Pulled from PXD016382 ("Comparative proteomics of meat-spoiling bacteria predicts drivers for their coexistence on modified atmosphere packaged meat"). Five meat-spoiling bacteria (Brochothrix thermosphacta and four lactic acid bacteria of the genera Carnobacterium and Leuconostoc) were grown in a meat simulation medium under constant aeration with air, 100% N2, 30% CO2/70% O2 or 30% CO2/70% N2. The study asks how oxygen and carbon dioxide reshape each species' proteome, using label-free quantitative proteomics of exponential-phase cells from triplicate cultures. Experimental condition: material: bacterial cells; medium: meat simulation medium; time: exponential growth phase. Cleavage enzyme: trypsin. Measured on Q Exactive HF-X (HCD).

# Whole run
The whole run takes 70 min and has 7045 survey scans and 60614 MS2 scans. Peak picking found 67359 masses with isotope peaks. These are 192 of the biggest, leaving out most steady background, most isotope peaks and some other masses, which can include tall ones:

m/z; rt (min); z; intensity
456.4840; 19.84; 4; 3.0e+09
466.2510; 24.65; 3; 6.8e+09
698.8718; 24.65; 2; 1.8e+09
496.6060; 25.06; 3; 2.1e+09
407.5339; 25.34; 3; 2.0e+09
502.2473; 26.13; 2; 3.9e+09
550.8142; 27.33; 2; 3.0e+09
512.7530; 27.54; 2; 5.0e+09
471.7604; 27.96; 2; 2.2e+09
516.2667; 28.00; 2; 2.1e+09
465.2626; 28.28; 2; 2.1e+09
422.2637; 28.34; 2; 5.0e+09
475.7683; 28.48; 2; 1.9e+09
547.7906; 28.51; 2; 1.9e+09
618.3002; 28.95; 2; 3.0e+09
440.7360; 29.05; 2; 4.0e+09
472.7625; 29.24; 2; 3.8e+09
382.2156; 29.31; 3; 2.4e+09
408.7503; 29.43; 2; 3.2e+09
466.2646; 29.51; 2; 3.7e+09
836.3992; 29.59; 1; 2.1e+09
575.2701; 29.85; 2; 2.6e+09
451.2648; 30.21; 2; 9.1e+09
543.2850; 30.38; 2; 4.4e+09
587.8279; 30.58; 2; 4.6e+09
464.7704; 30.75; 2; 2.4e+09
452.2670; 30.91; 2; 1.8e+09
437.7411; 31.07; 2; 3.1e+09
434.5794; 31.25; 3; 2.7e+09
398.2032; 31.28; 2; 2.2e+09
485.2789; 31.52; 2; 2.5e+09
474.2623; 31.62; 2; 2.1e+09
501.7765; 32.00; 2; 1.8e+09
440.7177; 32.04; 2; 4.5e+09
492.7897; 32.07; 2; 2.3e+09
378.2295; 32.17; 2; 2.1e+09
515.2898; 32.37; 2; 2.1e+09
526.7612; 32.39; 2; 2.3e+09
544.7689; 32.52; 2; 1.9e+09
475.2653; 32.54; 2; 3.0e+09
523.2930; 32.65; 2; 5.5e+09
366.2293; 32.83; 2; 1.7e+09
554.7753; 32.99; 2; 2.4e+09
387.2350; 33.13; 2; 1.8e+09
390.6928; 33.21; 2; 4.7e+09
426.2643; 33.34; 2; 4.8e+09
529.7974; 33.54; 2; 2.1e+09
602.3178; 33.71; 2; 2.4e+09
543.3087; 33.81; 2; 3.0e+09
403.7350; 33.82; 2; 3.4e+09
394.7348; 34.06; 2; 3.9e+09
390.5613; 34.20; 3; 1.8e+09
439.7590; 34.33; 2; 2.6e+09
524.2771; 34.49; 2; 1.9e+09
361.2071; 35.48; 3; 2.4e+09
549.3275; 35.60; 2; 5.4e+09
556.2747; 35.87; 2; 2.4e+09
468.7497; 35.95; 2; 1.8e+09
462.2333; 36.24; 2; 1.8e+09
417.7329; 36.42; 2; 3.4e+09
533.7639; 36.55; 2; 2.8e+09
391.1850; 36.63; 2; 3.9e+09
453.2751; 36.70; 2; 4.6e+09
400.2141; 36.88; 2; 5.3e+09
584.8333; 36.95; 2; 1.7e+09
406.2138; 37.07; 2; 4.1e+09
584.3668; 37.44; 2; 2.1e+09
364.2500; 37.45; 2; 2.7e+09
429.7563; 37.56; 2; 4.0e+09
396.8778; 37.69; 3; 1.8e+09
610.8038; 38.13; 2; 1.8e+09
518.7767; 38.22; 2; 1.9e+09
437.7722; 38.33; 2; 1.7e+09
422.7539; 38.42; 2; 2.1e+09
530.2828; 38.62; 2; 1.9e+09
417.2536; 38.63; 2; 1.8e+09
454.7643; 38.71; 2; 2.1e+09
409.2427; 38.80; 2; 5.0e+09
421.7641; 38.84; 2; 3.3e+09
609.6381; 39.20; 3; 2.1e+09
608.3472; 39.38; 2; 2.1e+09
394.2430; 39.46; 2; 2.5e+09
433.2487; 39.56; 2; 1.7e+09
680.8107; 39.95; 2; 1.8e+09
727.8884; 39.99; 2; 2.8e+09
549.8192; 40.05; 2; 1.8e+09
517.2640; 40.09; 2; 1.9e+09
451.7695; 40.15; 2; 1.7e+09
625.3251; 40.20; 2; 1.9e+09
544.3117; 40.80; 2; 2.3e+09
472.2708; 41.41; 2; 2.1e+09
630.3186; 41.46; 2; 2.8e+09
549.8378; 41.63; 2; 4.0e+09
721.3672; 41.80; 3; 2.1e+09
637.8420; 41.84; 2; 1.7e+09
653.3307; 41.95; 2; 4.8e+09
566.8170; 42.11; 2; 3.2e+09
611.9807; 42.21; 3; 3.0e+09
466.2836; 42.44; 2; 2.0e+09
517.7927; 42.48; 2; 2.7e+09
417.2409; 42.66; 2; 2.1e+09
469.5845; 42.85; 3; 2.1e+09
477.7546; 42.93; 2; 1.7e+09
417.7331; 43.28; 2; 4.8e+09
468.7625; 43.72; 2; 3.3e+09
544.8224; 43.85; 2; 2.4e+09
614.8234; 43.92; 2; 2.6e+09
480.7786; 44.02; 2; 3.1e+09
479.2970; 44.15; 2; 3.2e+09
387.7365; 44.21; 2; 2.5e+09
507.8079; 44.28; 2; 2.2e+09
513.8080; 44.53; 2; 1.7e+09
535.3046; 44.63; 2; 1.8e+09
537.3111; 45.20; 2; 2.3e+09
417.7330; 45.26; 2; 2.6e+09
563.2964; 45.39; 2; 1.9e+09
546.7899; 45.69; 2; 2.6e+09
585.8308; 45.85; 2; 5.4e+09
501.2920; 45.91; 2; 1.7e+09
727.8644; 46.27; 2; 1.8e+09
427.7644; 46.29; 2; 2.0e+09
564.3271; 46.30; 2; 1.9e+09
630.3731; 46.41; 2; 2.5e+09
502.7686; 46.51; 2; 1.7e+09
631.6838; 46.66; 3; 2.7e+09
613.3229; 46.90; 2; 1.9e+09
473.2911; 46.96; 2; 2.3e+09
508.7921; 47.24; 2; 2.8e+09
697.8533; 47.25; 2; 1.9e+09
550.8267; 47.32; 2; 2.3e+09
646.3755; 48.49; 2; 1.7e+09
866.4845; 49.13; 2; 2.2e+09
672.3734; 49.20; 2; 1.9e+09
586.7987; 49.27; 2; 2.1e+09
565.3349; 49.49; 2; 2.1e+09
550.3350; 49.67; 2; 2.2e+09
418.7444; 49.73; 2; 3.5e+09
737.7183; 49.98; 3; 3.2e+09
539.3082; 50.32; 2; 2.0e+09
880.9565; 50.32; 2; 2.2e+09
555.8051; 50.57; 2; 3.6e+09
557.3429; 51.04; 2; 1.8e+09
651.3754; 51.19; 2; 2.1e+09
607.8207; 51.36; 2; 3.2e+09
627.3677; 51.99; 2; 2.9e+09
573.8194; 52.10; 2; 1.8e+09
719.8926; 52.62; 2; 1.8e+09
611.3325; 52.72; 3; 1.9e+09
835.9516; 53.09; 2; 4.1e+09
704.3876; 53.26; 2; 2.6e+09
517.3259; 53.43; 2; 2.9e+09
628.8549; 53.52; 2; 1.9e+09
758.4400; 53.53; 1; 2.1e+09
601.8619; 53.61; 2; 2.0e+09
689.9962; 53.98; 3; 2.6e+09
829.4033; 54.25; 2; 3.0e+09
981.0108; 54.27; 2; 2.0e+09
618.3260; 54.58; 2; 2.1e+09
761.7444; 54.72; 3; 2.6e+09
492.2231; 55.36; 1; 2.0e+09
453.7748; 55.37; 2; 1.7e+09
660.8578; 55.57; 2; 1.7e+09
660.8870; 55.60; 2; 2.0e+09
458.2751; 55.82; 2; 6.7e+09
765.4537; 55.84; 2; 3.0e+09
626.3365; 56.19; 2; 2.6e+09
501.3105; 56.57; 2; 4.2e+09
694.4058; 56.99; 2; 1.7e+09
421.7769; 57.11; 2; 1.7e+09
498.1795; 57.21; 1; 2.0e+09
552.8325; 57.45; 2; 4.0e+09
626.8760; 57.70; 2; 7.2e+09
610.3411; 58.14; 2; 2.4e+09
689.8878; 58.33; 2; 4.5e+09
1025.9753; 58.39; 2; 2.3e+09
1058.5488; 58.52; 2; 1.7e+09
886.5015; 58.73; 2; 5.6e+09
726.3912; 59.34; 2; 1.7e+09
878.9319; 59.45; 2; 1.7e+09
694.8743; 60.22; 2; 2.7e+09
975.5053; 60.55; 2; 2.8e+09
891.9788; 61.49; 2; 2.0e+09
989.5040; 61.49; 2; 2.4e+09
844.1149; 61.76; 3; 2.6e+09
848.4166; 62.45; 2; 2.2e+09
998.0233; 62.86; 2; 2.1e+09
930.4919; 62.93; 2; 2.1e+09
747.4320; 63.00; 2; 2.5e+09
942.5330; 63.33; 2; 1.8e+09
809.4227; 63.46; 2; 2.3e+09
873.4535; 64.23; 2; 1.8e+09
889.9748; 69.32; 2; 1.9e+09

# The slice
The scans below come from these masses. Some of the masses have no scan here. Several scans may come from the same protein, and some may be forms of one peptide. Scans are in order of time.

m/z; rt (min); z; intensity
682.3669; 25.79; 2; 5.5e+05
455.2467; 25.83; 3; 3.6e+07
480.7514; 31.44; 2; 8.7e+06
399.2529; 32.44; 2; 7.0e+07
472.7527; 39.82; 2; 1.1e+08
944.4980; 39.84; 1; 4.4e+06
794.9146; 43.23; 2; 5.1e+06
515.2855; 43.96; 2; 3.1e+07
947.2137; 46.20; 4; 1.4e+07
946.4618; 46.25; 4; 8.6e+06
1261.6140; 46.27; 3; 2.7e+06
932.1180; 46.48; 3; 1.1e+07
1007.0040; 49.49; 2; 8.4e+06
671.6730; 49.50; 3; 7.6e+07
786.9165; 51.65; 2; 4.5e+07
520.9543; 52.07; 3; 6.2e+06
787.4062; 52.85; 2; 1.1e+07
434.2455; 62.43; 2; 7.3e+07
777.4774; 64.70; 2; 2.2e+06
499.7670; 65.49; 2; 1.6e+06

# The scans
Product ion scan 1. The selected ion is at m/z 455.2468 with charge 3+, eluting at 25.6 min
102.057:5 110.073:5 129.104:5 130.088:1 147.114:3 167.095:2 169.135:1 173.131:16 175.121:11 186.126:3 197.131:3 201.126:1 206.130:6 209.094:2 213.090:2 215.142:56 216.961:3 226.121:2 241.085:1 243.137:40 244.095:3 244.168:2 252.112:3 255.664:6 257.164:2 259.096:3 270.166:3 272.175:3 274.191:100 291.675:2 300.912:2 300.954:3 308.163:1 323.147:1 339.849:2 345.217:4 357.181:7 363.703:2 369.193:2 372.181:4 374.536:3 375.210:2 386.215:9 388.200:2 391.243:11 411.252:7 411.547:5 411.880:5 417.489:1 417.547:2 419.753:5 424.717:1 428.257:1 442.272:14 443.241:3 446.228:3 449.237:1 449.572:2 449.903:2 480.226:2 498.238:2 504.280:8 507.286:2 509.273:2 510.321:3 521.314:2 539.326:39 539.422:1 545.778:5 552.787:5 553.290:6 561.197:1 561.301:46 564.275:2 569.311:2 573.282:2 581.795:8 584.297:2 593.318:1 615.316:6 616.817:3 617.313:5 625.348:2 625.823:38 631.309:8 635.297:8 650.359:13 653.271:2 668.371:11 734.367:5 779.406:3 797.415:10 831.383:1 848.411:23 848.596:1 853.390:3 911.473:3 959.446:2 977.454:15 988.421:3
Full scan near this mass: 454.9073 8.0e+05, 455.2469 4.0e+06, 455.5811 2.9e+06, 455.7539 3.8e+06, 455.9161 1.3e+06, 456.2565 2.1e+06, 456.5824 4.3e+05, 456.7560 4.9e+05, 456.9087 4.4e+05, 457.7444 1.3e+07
Interpreted peaks: 175.121 [y_1], 274.191 [y_2], 615.316 [y_5], 308.163 [y_5++], 386.215 [y_6++], 504.280 [y_8++], 561.301 [y_9++], 374.536 [y_9+++], 625.823 [y_10++], 243.137 [b_2], 357.181 [b_3], 593.318 [b_5], 375.210 [b_6++], 545.778 [b_9++], 257.164 [y_2-NH3], 446.228 [y_7-NH3++], 552.787 [y_9-NH3++], 616.817 [y_10-H2O++], 617.313 [y_10-NH3++], 215.142 [a_2], 449.572 [prec-NH3+++], 244.095 [internal EN], 480.226 [internal ENVH], 498.238 [internal RPED], 507.286 [internal NVHR], 102.057 [immonium E], 110.073 [immonium H], 449.903 [prec-NH3+++ isotope], 553.290 [y_9-NH3++ isotope]
Top hit: LENVHRPEDVR
Confidence: confident
Competing matches: none in contention

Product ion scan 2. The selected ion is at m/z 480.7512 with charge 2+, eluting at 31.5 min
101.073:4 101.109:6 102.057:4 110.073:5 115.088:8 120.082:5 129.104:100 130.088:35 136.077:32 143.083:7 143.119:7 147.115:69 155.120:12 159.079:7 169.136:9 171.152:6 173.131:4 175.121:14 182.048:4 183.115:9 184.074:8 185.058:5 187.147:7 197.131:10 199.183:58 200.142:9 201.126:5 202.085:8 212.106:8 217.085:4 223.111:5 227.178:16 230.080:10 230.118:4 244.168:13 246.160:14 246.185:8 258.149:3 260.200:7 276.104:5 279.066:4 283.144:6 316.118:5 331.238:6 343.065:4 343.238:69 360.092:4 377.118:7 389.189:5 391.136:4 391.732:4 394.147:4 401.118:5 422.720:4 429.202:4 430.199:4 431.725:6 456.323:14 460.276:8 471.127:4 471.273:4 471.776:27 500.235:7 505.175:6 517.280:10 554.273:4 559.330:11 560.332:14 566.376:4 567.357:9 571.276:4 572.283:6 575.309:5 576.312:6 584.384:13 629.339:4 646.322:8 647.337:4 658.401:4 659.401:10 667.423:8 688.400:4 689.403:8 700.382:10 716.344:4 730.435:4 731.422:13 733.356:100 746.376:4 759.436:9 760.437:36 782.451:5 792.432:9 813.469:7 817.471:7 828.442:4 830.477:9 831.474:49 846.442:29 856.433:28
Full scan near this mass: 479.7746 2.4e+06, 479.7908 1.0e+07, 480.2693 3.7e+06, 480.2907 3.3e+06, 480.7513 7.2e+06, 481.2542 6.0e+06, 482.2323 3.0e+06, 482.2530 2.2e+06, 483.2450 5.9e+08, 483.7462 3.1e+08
Interpreted peaks: 147.115 [y_1], 246.185 [y_2], 343.238 [y_3], 456.323 [y_4], 584.384 [y_5], 731.422 [y_6], 846.442 [y_7], 230.080 [b_2], 377.118 [b_3], 505.175 [b_4], 129.104 [y_1-H2O], 130.088 [y_1-NH3], 567.357 [y_5-NH3], 667.423 [y_6-CH4SO], 782.451 [y_7-CH4SO], 828.442 [y_7-H2O], 360.092 [b_3-NH3], 202.085 [a_2], 389.189 [internal M(ox)QL], 391.136 [internal DM(ox)Q], 101.073 [immonium Q], 101.109 [immonium K]
Top hit: NDM(ox)QLPVK
Confidence: confident
Competing matches: none in contention

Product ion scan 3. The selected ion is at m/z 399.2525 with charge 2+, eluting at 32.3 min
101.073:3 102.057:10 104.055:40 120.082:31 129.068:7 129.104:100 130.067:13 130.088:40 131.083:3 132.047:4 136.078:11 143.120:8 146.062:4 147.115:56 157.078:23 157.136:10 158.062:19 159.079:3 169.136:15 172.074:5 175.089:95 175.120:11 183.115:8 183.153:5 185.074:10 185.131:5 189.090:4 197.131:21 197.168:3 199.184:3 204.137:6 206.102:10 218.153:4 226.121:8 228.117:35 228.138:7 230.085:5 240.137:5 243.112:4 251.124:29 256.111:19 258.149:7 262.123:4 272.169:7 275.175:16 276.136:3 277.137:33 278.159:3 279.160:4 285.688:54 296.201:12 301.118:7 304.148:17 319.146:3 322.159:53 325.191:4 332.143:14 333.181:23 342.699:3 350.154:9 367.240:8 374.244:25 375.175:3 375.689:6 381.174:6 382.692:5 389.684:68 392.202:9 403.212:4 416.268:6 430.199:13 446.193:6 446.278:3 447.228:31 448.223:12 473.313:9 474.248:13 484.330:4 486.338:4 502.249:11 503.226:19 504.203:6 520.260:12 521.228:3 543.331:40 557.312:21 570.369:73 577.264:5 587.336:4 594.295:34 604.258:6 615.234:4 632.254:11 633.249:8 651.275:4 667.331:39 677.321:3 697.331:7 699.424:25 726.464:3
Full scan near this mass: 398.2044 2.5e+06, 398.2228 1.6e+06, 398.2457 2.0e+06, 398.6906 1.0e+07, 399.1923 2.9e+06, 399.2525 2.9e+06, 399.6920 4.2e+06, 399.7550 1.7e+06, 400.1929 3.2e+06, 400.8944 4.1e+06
Interpreted peaks: 147.115 [y_1], 204.137 [y_2], 275.175 [y_3], 374.244 [y_4], 473.313 [y_5], 570.369 [y_6], 285.688 [y_6++], 726.464 [y_8], 129.068 [b_2], 228.138 [b_3], 325.191 [b_4], 129.104 [y_1-H2O], 130.088 [y_1-NH3], 258.149 [y_3-NH3], 101.073 [a_2]
Top hit: AGVPVVAGK
Confidence: confident
Competing matches: none in contention

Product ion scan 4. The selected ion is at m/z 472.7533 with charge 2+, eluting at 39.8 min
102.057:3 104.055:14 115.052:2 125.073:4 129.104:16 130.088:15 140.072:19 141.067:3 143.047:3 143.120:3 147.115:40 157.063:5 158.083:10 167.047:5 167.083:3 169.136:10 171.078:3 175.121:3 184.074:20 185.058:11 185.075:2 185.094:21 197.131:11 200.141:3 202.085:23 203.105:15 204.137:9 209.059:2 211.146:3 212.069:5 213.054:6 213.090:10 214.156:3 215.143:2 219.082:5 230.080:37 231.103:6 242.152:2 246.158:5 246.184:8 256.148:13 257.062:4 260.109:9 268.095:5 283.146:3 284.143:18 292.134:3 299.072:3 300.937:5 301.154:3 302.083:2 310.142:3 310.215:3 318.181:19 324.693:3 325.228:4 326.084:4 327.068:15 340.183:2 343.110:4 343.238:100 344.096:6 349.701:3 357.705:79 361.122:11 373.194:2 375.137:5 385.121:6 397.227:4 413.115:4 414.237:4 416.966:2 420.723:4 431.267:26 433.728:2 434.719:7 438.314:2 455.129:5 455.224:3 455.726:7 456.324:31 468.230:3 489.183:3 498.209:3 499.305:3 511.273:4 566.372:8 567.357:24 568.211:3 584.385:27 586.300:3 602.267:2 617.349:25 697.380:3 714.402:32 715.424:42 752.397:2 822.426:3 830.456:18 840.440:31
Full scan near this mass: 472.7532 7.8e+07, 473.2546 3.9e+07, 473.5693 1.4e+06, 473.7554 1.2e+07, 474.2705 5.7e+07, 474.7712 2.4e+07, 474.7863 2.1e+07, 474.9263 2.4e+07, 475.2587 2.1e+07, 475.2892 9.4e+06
Relative to scan 2, the neutral mass is about 16.00 Da lighter. The peaks in common include that scan's b_2, y_1, y_2, y_3, y_4 and y_5. Shifted by that mass: scan 2's b_3 to 361.122, b_4 to 489.183, y_6 to 715.424, y_7 to 830.456.
Interpreted peaks: 147.115 [y_1], 246.184 [y_2], 343.238 [y_3], 456.324 [y_4], 584.385 [y_5], 715.424 [y_6], 830.456 [y_7], 230.080 [b_2], 361.122 [b_3], 489.183 [b_4], 602.267 [b_5], 129.104 [y_1-H2O], 130.088 [y_1-NH3], 325.228 [y_3-H2O], 438.314 [y_4-H2O], 567.357 [y_5-NH3], 349.701 [y_6-NH3++], 212.069 [b_2-H2O], 213.054 [b_2-NH3], 343.110 [b_3-H2O], 344.096 [b_3-NH3], 202.085 [a_2], 310.215 [internal LPV], 373.194 [internal MQL], 375.137 [internal DMQ], 104.055 [immonium M]
Top hit: NDMQLPVK
Confidence: confident
Competing matches: none in contention

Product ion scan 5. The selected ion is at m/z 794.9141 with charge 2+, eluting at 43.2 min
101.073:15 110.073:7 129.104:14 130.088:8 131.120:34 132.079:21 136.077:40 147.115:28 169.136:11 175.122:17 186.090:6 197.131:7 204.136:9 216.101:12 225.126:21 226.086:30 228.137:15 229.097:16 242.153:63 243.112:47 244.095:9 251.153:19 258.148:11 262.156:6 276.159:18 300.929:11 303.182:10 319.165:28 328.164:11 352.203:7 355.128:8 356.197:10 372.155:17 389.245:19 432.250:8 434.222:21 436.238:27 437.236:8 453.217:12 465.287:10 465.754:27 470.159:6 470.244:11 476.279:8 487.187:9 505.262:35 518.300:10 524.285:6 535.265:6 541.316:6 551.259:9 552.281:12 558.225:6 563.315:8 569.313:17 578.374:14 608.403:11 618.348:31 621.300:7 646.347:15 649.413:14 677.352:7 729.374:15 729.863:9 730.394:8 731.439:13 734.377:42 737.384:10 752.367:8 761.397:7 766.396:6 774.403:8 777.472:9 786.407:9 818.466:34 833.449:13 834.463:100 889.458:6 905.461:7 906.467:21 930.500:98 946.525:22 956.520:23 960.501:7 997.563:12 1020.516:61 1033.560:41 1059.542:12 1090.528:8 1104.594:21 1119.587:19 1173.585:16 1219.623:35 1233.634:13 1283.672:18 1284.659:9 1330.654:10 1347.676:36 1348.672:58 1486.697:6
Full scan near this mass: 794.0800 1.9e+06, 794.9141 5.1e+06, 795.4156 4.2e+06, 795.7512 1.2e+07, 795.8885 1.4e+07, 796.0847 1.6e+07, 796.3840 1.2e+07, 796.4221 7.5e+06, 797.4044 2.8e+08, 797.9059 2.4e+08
Interpreted peaks: 147.115 [y_1], 276.159 [y_2], 389.245 [y_3], 646.347 [y_5], 906.467 [y_7], 1020.516 [y_8], 1119.587 [y_9], 1233.634 [y_10], 1347.676 [y_11], 242.153 [b_2], 356.197 [b_3], 470.244 [b_4], 569.313 [b_5], 129.104 [y_1-H2O], 130.088 [y_1-NH3], 258.148 [y_2-H2O], 956.520 [y_8-CH4SO], 1283.672 [y_11-CH4SO], 1330.654 [y_11-NH3], 729.863 [y_12-NH3++], 225.126 [b_2-NH3], 453.217 [b_4-NH3], 552.281 [b_5-NH3], 541.316 [a_5], 786.407 [prec-NH3++], 328.164 [internal NNV], 101.073 [immonium Q]
Top hit: LQNNVNLM(ox)QELEK
Confidence: confident
Competing matches: none in contention
Probably co-isolated: NQEDASQSILAMQR, charge 2, m/z 795.89; its peaks: 175.122 [y_1], 243.112 [b_2], 303.182 [y_2], 372.155 [b_3], 434.222 [y_3], 487.187 [b_4], 505.262 [y_4], 558.225 [b_5], 618.348 [y_5], 818.466 [y_7], 946.525 [y_8], 1033.560 [y_9], 1104.594 [y_10], 1219.623 [y_11], 1348.672 [y_12]

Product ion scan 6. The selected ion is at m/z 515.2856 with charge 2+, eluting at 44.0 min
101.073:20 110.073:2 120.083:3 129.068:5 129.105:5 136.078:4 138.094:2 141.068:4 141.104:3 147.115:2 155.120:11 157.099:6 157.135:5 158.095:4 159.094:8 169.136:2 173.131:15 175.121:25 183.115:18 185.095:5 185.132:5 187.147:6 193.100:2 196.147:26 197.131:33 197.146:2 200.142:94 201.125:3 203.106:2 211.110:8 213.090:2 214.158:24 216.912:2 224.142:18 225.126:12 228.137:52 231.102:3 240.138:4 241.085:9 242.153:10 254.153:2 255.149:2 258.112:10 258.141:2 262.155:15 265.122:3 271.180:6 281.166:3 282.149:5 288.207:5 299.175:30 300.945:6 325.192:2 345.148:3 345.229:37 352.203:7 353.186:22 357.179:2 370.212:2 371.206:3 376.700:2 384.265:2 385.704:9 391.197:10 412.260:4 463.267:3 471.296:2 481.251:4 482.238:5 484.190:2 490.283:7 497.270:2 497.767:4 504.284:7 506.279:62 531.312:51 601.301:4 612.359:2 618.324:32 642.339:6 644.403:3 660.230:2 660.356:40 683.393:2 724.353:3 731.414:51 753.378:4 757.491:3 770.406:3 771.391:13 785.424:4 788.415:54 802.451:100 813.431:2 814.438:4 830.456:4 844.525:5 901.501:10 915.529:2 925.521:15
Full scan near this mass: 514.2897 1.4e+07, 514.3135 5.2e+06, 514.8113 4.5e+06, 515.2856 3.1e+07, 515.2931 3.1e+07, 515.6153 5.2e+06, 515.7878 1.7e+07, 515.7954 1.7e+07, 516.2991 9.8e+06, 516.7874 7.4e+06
Interpreted peaks: 175.121 [y_1], 288.207 [y_2], 345.229 [y_3], 531.312 [y_4], 660.356 [y_5], 788.415 [y_6], 901.501 [y_7], 242.153 [b_2], 370.212 [b_3], 158.095 [y_1-NH3], 271.180 [y_2-NH3], 642.339 [y_5-H2O], 770.406 [y_6-H2O], 771.391 [y_6-NH3], 385.704 [y_6-H2O++], 224.142 [b_2-H2O], 225.126 [b_2-NH3], 352.203 [b_3-H2O], 353.186 [b_3-NH3], 481.251 [b_4-H2O], 724.353 [b_6-H2O], 101.073 [a_1], 214.158 [a_2], 506.279 [prec-H2O++], 159.094 [immonium W]
Top hit: QLQEWGLR
Confidence: possible
Competing matches: QLQEWGIR, possible
Leucine and isoleucine cannot be told apart here.
Probably co-isolated: NLALNIESR, charge 2, m/z 515.30; its peaks: 228.137 [b_2], 262.155 [y_2], 299.175 [b_3], 391.197 [y_3], 412.260 [b_4], 504.284 [y_4], 618.324 [y_5], 731.414 [y_6], 802.451 [y_7]

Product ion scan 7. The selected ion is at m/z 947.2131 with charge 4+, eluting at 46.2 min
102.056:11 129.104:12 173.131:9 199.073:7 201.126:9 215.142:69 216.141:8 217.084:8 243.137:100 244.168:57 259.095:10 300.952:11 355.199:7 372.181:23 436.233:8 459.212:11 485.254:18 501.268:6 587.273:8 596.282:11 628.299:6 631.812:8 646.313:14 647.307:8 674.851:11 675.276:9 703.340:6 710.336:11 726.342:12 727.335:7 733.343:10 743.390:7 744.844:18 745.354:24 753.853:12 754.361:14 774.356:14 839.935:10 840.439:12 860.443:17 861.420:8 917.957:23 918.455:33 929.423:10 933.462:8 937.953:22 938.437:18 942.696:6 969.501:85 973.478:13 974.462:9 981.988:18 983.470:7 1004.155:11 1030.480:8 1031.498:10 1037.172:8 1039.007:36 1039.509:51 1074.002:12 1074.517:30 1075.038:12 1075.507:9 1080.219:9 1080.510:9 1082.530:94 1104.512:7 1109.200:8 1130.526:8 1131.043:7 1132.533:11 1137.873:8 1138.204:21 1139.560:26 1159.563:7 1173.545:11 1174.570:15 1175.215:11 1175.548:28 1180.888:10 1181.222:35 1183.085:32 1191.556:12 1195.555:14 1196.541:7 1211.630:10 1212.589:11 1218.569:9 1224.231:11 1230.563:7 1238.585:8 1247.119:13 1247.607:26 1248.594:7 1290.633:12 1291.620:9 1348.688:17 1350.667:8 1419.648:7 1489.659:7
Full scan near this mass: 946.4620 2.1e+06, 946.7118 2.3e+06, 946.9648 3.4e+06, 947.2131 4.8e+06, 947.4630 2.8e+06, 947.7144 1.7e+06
Interpreted peaks: 244.168 [y_2], 501.268 [y_4], 743.390 [y_6], 969.501 [y_8], 485.254 [y_8++], 1211.630 [y_10], 1348.688 [y_11], 674.851 [y_11++], 860.443 [y_15++], 917.957 [y_16++], 981.988 [y_17++], 1039.007 [y_18++], 1082.530 [y_19++], 1247.119 [y_22++], 1137.873 [y_31+++], 1180.888 [y_32+++], 243.137 [b_2], 372.181 [b_3], 459.212 [b_4], 774.356 [b_7], 1104.512 [b_10], 1191.556 [b_11], 596.282 [b_11++], 1290.633 [b_12], 1419.648 [b_13], 710.336 [b_13++], 753.853 [b_14++], 129.104 [y_1-H2O], 355.199 [y_3-H2O], 973.478 [y_17-NH3++], 1030.480 [y_18-NH3++], 1074.002 [y_19-NH3++], 1238.585 [y_22-NH3++], 1173.545 [b_11-H2O], 587.273 [b_11-H2O++], 1489.659 [b_14-NH3], 744.844 [b_14-H2O++], 1080.510 [b_20-H2O++], 215.142 [a_2], 173.131 [internal SL-CO], 199.073 [internal ES-H2O], 201.126 [internal SL], 217.084 [internal ES], 259.095 [internal EE], 726.342 [internal PEEIQE], 102.056 [immonium E], 754.361 [b_14++ isotope], 918.455 [y_16++ isotope], 1039.509 [y_18++ isotope], 1138.204 [y_31+++ isotope], 1181.222 [y_32+++ isotope]
Top hit: IEESSEVSKDSVESLSNQDNSAVHEIPEEIQEPK at M+3
Confidence: likely
Competing matches: IEESSEVSKDSVESLSN(deam)QDNSAVHEIPEEIQEPK at M+2, unlikely
The 1 Da shift has two readings: isotope or deamidation.

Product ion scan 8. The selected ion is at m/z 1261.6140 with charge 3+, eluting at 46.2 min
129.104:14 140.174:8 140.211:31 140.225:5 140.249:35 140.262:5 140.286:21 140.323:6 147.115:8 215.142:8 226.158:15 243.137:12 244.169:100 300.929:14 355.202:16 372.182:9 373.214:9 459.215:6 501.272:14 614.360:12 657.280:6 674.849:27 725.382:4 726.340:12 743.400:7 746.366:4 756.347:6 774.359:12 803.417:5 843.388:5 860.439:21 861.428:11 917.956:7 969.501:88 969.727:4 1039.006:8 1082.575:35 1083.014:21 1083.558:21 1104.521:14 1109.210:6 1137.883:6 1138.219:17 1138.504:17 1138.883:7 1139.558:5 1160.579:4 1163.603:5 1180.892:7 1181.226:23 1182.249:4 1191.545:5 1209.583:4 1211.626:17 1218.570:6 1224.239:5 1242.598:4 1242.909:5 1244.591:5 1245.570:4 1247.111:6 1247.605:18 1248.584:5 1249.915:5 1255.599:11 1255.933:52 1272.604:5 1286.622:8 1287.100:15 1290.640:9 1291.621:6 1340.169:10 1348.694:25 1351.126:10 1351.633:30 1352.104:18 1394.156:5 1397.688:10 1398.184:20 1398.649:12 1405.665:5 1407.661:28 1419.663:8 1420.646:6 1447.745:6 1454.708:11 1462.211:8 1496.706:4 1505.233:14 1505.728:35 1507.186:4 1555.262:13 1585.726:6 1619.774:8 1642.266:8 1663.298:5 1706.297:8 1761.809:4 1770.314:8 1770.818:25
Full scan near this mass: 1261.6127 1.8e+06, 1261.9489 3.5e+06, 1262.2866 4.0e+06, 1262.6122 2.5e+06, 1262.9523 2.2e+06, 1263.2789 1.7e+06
Interpreted peaks: 147.115 [y_1], 244.169 [y_2], 373.214 [y_3], 501.272 [y_4], 614.360 [y_5], 743.400 [y_6], 969.501 [y_8], 1082.575 [y_9], 1211.626 [y_10], 1348.694 [y_11], 674.849 [y_11++], 1447.745 [y_12], 803.417 [y_14++], 860.439 [y_15++], 917.956 [y_16++], 1039.006 [y_18++], 1247.111 [y_22++], 1340.169 [y_24++], 1397.688 [y_25++], 1505.233 [y_27++], 1706.297 [y_31++], 1137.883 [y_31+++], 1770.818 [y_32++], 1180.892 [y_32+++], 243.137 [b_2], 372.182 [b_3], 459.215 [b_4], 774.359 [b_7], 1104.521 [b_10], 1191.545 [b_11], 1290.640 [b_12], 1419.663 [b_13], 1619.774 [b_15], 1286.622 [b_24++], 1351.126 [b_25++], 1407.661 [b_26++], 1770.314 [b_32++], 129.104 [y_1-H2O], 226.158 [y_2-H2O], 355.202 [y_3-H2O], 725.382 [y_6-H2O], 1496.706 [y_27-NH3++], 657.280 [b_6-H2O], 756.347 [b_7-H2O], 843.388 [b_8-H2O], 1272.604 [b_12-H2O], 1398.649 [b_26-H2O++], 1761.809 [b_32-NH3++], 215.142 [a_2], 746.366 [a_7], 1255.599 [prec-H2O+++], 1255.933 [prec-NH3+++], 726.340 [internal PEEIQE], 1138.219 [y_31+++ isotope], 1181.226 [y_32+++ isotope], 1351.633 [b_25++ isotope], 1398.184 [y_25++ isotope], 1505.728 [y_27++ isotope]
Top hit: IEESSEVSKDSVESLSNQDNSAVHEIPEEIQEPK
Confidence: confident
Competing matches: none in contention

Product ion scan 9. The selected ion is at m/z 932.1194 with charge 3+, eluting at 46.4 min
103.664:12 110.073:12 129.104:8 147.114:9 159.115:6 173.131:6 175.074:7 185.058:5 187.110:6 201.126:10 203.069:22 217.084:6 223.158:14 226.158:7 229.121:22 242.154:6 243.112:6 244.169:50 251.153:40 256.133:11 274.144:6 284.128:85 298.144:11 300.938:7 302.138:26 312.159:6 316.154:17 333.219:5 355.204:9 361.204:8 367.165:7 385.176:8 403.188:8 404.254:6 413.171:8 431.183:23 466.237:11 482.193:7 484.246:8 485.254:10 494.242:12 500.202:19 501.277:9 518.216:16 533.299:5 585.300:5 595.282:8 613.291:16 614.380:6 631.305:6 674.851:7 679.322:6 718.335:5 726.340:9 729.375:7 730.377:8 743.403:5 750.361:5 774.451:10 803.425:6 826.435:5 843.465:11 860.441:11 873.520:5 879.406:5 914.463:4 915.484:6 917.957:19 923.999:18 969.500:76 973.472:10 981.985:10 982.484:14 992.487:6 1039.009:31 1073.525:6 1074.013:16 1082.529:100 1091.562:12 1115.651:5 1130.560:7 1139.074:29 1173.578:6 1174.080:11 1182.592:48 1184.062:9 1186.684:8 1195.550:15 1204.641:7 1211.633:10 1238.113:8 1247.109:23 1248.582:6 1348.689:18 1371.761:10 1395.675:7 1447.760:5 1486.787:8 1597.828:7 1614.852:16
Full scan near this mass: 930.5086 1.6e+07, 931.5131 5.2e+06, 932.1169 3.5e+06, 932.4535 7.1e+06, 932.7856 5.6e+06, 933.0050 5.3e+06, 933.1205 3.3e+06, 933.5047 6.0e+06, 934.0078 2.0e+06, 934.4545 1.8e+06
Against scan 8, this peptide measures about 988.48 Da lighter. Shared peaks include that scan's y_11, y_11++, y_12, y_14++, y_15++, y_16++, y_18++ and y_22++. Moved by the same mass: scan 8's b_13 to 431.183 (b_4 here), b_15 to 631.305 (b_6 here).
Interpreted peaks: 147.114 [y_1], 244.169 [y_2], 187.110 [y_3++], 501.277 [y_4], 743.403 [y_6], 969.500 [y_8], 485.254 [y_8++], 1211.633 [y_10], 1348.689 [y_11], 674.851 [y_11++], 1447.760 [y_12], 803.425 [y_14++], 860.441 [y_15++], 917.957 [y_16++], 981.985 [y_17++], 1039.009 [y_18++], 1082.529 [y_19++], 1139.074 [y_20++], 1182.592 [y_21++], 1247.109 [y_22++], 203.069 [b_2], 302.138 [b_3], 431.183 [b_4], 518.216 [b_5], 631.305 [b_6], 718.335 [b_7], 129.104 [y_1-H2O], 226.158 [y_2-H2O], 355.204 [y_3-H2O], 484.246 [y_4-NH3], 973.472 [y_17-NH3++], 1073.525 [y_19-H2O++], 1074.013 [y_19-NH3++], 1130.560 [y_20-NH3++], 1173.578 [y_21-H2O++], 1174.080 [y_21-NH3++], 1238.113 [y_22-H2O++], 185.058 [b_2-H2O], 284.128 [b_3-H2O], 413.171 [b_4-H2O], 500.202 [b_5-H2O], 613.291 [b_6-H2O], 175.074 [a_2], 274.144 [a_3], 403.188 [a_4], 173.131 [internal SL-CO], 201.126 [internal SL], 217.084 [internal ES], 229.121 [internal VE], 242.154 [internal IQ], 243.112 [internal NQ], 298.144 [internal SVE-H2O], 316.154 [internal SVE], 726.340 [internal PEEIQE], 110.073 [immonium H], 982.484 [y_17++ isotope]
Top hit: DSVESLSNQDNSAVHEIPEEIQEPK
Confidence: confident
Competing matches: none in contention
Probably co-isolated: HLQDGQAELVLQEASVK, charge 2, m/z 933.01; its peaks: 251.153 [b_2], 333.219 [y_3], 404.254 [y_4], 494.242 [b_4], 533.299 [y_5], 679.322 [b_6], 750.361 [b_7], 774.451 [y_7], 873.520 [y_8], 879.406 [b_8], 992.487 [b_9], 1091.562 [b_10], 1115.651 [y_10], 1186.684 [y_11], 1204.641 [b_11], 1371.761 [y_13], 1486.787 [y_14], 1614.852 [y_15]

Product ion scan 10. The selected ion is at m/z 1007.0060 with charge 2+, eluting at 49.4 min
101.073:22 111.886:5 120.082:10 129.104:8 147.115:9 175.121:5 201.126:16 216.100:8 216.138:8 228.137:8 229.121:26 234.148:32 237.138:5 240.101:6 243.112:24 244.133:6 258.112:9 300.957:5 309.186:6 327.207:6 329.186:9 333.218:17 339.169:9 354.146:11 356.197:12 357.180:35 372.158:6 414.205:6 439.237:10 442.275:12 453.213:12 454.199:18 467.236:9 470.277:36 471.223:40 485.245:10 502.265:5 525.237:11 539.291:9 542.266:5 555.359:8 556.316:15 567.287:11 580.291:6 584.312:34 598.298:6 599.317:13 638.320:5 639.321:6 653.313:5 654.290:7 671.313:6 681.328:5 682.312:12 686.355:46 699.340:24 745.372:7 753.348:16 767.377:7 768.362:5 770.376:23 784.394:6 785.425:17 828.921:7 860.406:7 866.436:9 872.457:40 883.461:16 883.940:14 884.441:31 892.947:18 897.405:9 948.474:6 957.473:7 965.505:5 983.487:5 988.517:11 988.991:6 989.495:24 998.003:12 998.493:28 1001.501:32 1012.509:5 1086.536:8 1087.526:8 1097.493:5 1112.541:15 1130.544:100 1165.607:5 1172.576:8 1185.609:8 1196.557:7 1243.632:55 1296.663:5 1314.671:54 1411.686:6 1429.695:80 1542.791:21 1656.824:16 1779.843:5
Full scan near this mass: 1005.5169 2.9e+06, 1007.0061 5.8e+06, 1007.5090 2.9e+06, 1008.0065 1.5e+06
Interpreted peaks: 147.115 [y_1], 234.148 [y_2], 333.218 [y_3], 470.277 [y_4], 599.317 [y_5], 686.355 [y_6], 785.425 [y_7], 872.457 [y_8], 1001.501 [y_9], 1130.544 [y_10], 1243.632 [y_11], 1314.671 [y_12], 1429.695 [y_13], 1542.791 [y_14], 1656.824 [y_15], 828.921 [y_15++], 892.947 [y_16++], 957.473 [y_17++], 229.121 [b_2], 357.180 [b_3], 471.223 [b_4], 584.312 [b_5], 699.340 [b_6], 770.376 [b_7], 883.461 [b_8], 1012.509 [b_9], 1779.843 [b_16], 129.104 [y_1-H2O], 216.138 [y_2-H2O], 983.487 [y_9-H2O], 1112.541 [y_10-H2O], 1296.663 [y_12-H2O], 1411.686 [y_13-H2O], 883.940 [y_16-H2O++], 884.441 [y_16-NH3++], 948.474 [y_17-H2O++], 339.169 [b_3-H2O], 453.213 [b_4-H2O], 454.199 [b_4-NH3], 567.287 [b_5-NH3], 681.328 [b_6-H2O], 682.312 [b_6-NH3], 753.348 [b_7-NH3], 866.436 [b_8-NH3], 201.126 [a_2], 329.186 [a_3], 556.316 [a_5], 998.003 [prec-H2O++], 998.493 [prec-NH3++], 228.137 [internal NL], 237.138 [internal HV], 240.101 [internal EQ-H2O], 243.112 [internal QN], 258.112 [internal EQ], 354.146 [internal SEH], 356.197 [internal QNL], 372.158 [internal EQN], 414.205 [internal NLDA], 485.245 [internal EQNL], 101.073 [immonium Q]
Top hit: VEQNLDAIEESVSEHVSK
Confidence: confident
Competing matches: none in contention

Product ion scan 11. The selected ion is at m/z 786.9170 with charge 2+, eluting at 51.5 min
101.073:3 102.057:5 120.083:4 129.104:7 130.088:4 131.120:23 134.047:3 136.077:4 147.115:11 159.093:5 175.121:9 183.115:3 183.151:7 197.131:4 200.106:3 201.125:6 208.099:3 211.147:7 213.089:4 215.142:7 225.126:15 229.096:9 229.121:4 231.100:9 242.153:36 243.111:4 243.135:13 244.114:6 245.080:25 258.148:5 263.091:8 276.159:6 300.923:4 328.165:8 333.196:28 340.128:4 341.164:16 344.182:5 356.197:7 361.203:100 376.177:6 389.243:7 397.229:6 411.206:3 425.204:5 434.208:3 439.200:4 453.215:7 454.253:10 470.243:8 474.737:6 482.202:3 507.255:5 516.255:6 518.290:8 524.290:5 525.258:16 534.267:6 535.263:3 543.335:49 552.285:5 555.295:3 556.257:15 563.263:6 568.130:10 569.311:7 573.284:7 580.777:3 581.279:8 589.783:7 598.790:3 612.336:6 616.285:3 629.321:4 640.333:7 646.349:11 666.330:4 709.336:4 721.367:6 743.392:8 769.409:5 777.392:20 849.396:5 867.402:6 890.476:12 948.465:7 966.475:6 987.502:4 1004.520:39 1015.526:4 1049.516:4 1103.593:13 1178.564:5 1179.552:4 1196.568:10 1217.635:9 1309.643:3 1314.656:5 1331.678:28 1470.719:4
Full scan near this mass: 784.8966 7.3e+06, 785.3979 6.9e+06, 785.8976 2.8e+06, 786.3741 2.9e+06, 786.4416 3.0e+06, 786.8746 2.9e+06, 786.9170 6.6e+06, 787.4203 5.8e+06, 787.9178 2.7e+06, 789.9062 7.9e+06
Compared with scan 5, this peptide measures about 15.99 Da lighter. The peaks in common include that scan's b_2, b_3, b_4, b_5, y_1, y_2, y_3 and y_5. Moved by the same mass: that scan's y_7 to 890.476, y_8 to 1004.520, y_9 to 1103.593, y_10 to 1217.635, y_11 to 1331.678.
Interpreted peaks: 147.115 [y_1], 276.159 [y_2], 389.243 [y_3], 518.290 [y_4], 646.349 [y_5], 777.392 [y_6], 890.476 [y_7], 1004.520 [y_8], 1103.593 [y_9], 1217.635 [y_10], 1331.678 [y_11], 242.153 [b_2], 356.197 [b_3], 470.243 [b_4], 569.311 [b_5], 129.104 [y_1-H2O], 130.088 [y_1-NH3], 258.148 [y_2-H2O], 629.321 [y_5-NH3], 987.502 [y_8-NH3], 1314.656 [y_11-NH3], 721.367 [y_12-H2O++], 225.126 [b_2-NH3], 453.215 [b_4-NH3], 552.285 [b_5-NH3], 666.330 [b_6-NH3], 328.165 [internal NNV], 101.073 [immonium Q], 102.057 [immonium E]
Top hit: LQNNVNLMQELEK
Confidence: confident
Competing matches: none in contention
Probably co-isolated: EGGHTVGAGTVTEIED, charge 2, m/z 786.37; its peaks: 134.047 [y_1], 263.091 [y_2], 376.177 [y_3], 482.202 [b_5], 581.279 [b_6], 709.336 [b_8], 867.402 [b_10], 966.475 [b_11], 1196.568 [b_13]

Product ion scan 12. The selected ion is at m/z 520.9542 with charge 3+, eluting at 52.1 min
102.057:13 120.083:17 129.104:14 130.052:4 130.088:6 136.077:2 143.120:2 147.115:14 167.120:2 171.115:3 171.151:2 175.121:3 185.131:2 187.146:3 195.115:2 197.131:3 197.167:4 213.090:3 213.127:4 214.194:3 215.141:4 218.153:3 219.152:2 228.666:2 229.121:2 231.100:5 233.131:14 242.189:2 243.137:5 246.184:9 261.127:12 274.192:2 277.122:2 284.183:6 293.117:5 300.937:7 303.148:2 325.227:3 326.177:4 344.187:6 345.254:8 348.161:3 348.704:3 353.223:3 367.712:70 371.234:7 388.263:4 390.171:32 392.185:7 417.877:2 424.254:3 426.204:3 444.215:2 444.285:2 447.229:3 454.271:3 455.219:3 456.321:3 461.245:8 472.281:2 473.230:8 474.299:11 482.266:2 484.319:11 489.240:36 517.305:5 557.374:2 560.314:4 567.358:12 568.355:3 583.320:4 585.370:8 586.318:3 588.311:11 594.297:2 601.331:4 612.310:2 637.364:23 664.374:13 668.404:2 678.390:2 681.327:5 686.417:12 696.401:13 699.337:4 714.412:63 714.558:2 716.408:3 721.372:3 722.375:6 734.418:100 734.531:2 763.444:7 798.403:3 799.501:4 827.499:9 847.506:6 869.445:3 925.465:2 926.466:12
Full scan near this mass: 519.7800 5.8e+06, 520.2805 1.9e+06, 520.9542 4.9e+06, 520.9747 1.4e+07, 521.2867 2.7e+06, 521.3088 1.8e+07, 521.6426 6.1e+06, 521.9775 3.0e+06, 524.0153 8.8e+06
Interpreted peaks: 147.115 [y_1], 218.153 [y_2], 388.263 [y_4], 517.305 [y_5], 664.374 [y_6], 763.444 [y_7], 716.408 [y_14++], 444.215 [b_4], 612.310 [b_6], 699.337 [b_7], 798.403 [b_8], 129.104 [y_1-H2O], 130.088 [y_1-NH3], 371.234 [y_4-NH3], 426.204 [b_4-H2O], 594.297 [b_6-H2O], 681.327 [b_7-H2O], 102.057 [a_1], 120.083 [immonium F]
Top hit: EKADPASVVFEAVAK
Confidence: probable
Competing matches: none in contention
Probably co-isolated: KIEITELPYEVVK, charge 3, m/z 520.97; its peaks: 242.189 [b_2], 246.184 [y_2], 345.254 [y_3], 474.299 [y_4], 484.319 [b_4], 585.370 [b_5], 637.364 [y_5], 714.412 [b_6], 734.418 [y_6], 827.499 [b_7], 847.506 [y_7]

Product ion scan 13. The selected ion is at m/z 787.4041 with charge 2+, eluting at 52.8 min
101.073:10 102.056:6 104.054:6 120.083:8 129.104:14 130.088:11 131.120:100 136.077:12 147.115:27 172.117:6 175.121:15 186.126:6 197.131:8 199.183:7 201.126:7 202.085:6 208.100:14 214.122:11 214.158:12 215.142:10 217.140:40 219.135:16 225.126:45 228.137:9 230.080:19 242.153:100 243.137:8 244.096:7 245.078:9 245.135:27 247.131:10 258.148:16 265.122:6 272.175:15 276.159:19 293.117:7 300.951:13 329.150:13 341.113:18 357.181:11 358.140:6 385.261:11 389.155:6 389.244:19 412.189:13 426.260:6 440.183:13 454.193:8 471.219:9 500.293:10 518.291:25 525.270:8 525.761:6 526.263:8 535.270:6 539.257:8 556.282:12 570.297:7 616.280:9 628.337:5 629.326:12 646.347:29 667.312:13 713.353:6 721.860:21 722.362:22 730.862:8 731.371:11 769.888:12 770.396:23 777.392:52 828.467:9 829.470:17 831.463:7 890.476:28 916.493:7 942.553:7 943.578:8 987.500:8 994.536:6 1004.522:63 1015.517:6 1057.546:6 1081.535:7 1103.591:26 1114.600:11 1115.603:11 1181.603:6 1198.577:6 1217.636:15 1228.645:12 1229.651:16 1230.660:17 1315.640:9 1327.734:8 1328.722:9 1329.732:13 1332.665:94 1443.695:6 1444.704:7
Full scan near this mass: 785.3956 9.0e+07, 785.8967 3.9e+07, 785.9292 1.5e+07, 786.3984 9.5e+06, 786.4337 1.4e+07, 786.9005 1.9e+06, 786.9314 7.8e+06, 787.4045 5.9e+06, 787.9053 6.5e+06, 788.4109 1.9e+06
Against scan 11, this peptide measures about 0.97 Da heavier. The peaks in common include that scan's y_3, y_4, y_5, y_6, y_7, y_8, y_9 and y_10. Shifted by that mass: scan 11's b_3 to 357.181, b_5 to 570.297, y_11 to 1332.665.
Interpreted peaks: 147.115 [y_1], 276.159 [y_2], 389.244 [y_3], 518.291 [y_4], 646.347 [y_5], 777.392 [y_6], 890.476 [y_7], 1004.522 [y_8], 1103.591 [y_9], 1217.636 [y_10], 1332.665 [y_11], 730.862 [y_12++], 242.153 [b_2], 357.181 [b_3], 570.297 [b_5], 129.104 [y_1-H2O], 130.088 [y_1-NH3], 258.148 [y_2-H2O], 628.337 [y_5-H2O], 629.326 [y_5-NH3], 987.500 [y_8-NH3], 1315.640 [y_11-NH3], 1443.695 [y_12-NH3], 721.860 [y_12-H2O++], 225.126 [b_2-NH3], 667.312 [b_6-NH3], 214.158 [a_2], 186.126 [internal NV-CO], 202.085 [internal N(deam)N-CO], 214.122 [internal NV], 215.142 [internal EL-CO], 217.140 [internal LM-CO], 228.137 [internal NL], 230.080 [internal N(deam)N], 243.137 [internal EL], 244.096 [internal QN(deam)], 245.135 [internal LM], 329.150 [internal N(deam)NV], 358.140 [internal QN(deam)N], 389.155 [internal MQE], 101.073 [immonium Q], 102.056 [immonium E], 104.054 [immonium M], 722.362 [y_12-H2O++ isotope], 1444.704 [y_12-NH3 isotope]
Top hit: LQN(deam)NVNLMQELEK
Confidence: confident
Competing matches: none in contention

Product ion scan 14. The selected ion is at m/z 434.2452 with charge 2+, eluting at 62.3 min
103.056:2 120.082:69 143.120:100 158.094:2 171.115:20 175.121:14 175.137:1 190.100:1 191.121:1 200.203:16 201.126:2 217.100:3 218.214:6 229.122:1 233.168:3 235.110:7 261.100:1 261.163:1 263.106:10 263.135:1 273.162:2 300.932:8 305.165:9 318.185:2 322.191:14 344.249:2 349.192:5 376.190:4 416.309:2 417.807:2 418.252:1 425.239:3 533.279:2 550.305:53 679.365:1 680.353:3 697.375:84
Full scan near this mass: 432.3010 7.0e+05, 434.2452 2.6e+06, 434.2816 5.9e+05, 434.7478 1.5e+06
Interpreted peaks: 175.121 [y_1], 322.191 [y_2], 550.305 [y_4], 697.375 [y_5], 349.192 [y_5++], 171.115 [b_2], 318.185 [b_3], 158.094 [y_1-NH3], 305.165 [y_2-NH3], 418.252 [y_3-NH3], 533.279 [y_4-NH3], 679.365 [y_5-H2O], 680.353 [y_5-NH3], 143.120 [a_2], 425.239 [prec-H2O++], 201.126 [internal DI-CO], 229.122 [internal DI], 233.168 [internal LF-CO], 235.110 [internal FD-CO], 261.163 [internal LF], 263.106 [internal FD], 376.190 [internal LFD], 120.082 [immonium F]
Top hit: GLFDIFR
Confidence: possible
Competing matches: none in contention

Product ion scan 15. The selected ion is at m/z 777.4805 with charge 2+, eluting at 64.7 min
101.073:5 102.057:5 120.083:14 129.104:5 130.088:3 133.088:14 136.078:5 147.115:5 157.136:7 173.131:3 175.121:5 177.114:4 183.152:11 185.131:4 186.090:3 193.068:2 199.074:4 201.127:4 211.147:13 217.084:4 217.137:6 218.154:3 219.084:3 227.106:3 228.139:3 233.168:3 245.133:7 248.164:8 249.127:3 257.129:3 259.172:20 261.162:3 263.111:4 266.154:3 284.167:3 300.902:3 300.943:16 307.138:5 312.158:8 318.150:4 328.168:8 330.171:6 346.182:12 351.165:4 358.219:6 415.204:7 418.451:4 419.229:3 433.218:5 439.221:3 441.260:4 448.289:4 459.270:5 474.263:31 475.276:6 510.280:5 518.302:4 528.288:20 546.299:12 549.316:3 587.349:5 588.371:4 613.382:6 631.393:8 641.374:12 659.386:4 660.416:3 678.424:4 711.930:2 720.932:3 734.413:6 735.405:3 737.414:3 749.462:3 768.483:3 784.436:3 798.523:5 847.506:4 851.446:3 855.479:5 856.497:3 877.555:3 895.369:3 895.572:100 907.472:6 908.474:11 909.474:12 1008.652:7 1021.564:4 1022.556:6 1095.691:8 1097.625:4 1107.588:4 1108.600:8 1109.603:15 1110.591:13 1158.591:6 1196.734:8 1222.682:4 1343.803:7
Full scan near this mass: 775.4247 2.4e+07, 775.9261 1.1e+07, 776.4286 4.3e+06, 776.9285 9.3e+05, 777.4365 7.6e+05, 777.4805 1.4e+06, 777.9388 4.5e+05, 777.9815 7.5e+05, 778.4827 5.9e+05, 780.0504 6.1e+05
Interpreted peaks: 147.115 [y_1], 218.154 [y_2], 588.371 [y_6], 798.523 [y_8], 895.572 [y_9], 448.289 [y_9++], 1008.652 [y_10], 1095.691 [y_11], 1196.734 [y_12], 1343.803 [y_13], 720.932 [y_14++], 211.147 [b_2], 358.219 [b_3], 459.270 [b_4], 546.299 [b_5], 659.386 [b_6], 129.104 [y_1-H2O], 130.088 [y_1-NH3], 201.127 [y_2-NH3], 877.555 [y_9-H2O], 711.930 [y_14-H2O++], 441.260 [b_4-H2O], 528.288 [b_5-H2O], 641.374 [b_6-H2O], 183.152 [a_2], 518.302 [a_5], 631.393 [a_6], 768.483 [prec-H2O++], 328.168 [internal PFT-H2O], 346.182 [internal PFT], 120.083 [immonium F]
Top hit: LPFTSIPPILGSIAK
Confidence: confident
Competing matches: none in contention

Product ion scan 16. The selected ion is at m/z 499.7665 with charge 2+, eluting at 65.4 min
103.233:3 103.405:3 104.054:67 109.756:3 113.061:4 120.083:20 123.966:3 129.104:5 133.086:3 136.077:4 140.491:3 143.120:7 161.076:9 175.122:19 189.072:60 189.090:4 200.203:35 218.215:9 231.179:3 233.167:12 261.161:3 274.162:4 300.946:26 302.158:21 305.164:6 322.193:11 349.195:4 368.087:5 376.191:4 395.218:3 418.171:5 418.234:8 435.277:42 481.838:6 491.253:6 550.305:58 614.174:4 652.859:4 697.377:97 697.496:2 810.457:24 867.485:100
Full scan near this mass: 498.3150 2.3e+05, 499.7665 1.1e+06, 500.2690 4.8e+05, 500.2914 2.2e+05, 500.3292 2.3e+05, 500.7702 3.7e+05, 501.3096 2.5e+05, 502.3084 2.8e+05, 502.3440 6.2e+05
Interpreted peaks: 175.122 [y_1], 322.193 [y_2], 435.277 [y_3], 550.305 [y_4], 697.377 [y_5], 349.195 [y_5++], 810.457 [y_6], 867.485 [y_7], 189.072 [b_2], 302.158 [b_3], 305.164 [y_2-NH3], 161.076 [a_2], 274.162 [a_3], 491.253 [prec-NH3++], 233.167 [internal LF-CO], 261.161 [internal LF], 376.191 [internal LFD], 104.054 [immonium M], 120.083 [immonium F]
Top hit: MGLFDIFR
Confidence: confident
Competing matches: none in contention

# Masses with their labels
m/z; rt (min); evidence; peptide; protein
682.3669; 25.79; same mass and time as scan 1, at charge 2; LENVHRPEDVR; ftsY
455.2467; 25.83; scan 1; LENVHRPEDVR; ftsY
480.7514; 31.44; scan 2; NDM(ox)QLPVK; ftsY
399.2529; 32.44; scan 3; AGVPVVAGK; ftsY
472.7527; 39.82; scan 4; NDMQLPVK; ftsY
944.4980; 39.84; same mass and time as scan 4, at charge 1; NDMQLPVK; ftsY
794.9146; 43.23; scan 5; LQNNVNLM(ox)QELEK; ftsY
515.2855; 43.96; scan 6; QLQEWGLR (I or L uncertain); ftsY
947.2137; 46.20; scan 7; IEESSEVSKDSVESLSNQDNSAVHEIPEEIQEPK at M+3 (uncertain); ftsY
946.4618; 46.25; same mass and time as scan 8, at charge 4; IEESSEVSKDSVESLSNQDNSAVHEIPEEIQEPK; ftsY
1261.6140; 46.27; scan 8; IEESSEVSKDSVESLSNQDNSAVHEIPEEIQEPK; ftsY
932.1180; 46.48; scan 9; DSVESLSNQDNSAVHEIPEEIQEPK; ftsY
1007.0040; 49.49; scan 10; VEQNLDAIEESVSEHVSK; ftsY
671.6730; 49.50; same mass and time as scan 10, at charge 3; VEQNLDAIEESVSEHVSK; ftsY
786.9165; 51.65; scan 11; LQNNVNLMQELEK; ftsY
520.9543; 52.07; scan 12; EKADPASVVFEAVAK; ftsY
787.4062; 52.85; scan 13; LQN(deam)NVNLMQELEK; ftsY
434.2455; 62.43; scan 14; GLFDIFR (uncertain); ftsY, if the peptide is right
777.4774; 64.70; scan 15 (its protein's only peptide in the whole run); LPFTSIPPILGSIAK; Cyanate permease (A0A9Q3XSX7) (rests on one peptide)
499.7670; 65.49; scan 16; MGLFDIFR; ftsY

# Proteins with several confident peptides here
- Scans 1, 2, 3, 4, 5, 6, 7, 8, 9, 10, 11, 12, 13 and 16: 10 peptides of Signal recognition particle receptor FtsY (ftsY, A0A9Q3T0A0). These scans cover residues 1-8, 12-63, 144-154, 229-260, 277-289 and 352-359 of its 388 residues. Scan 14 may belong here too.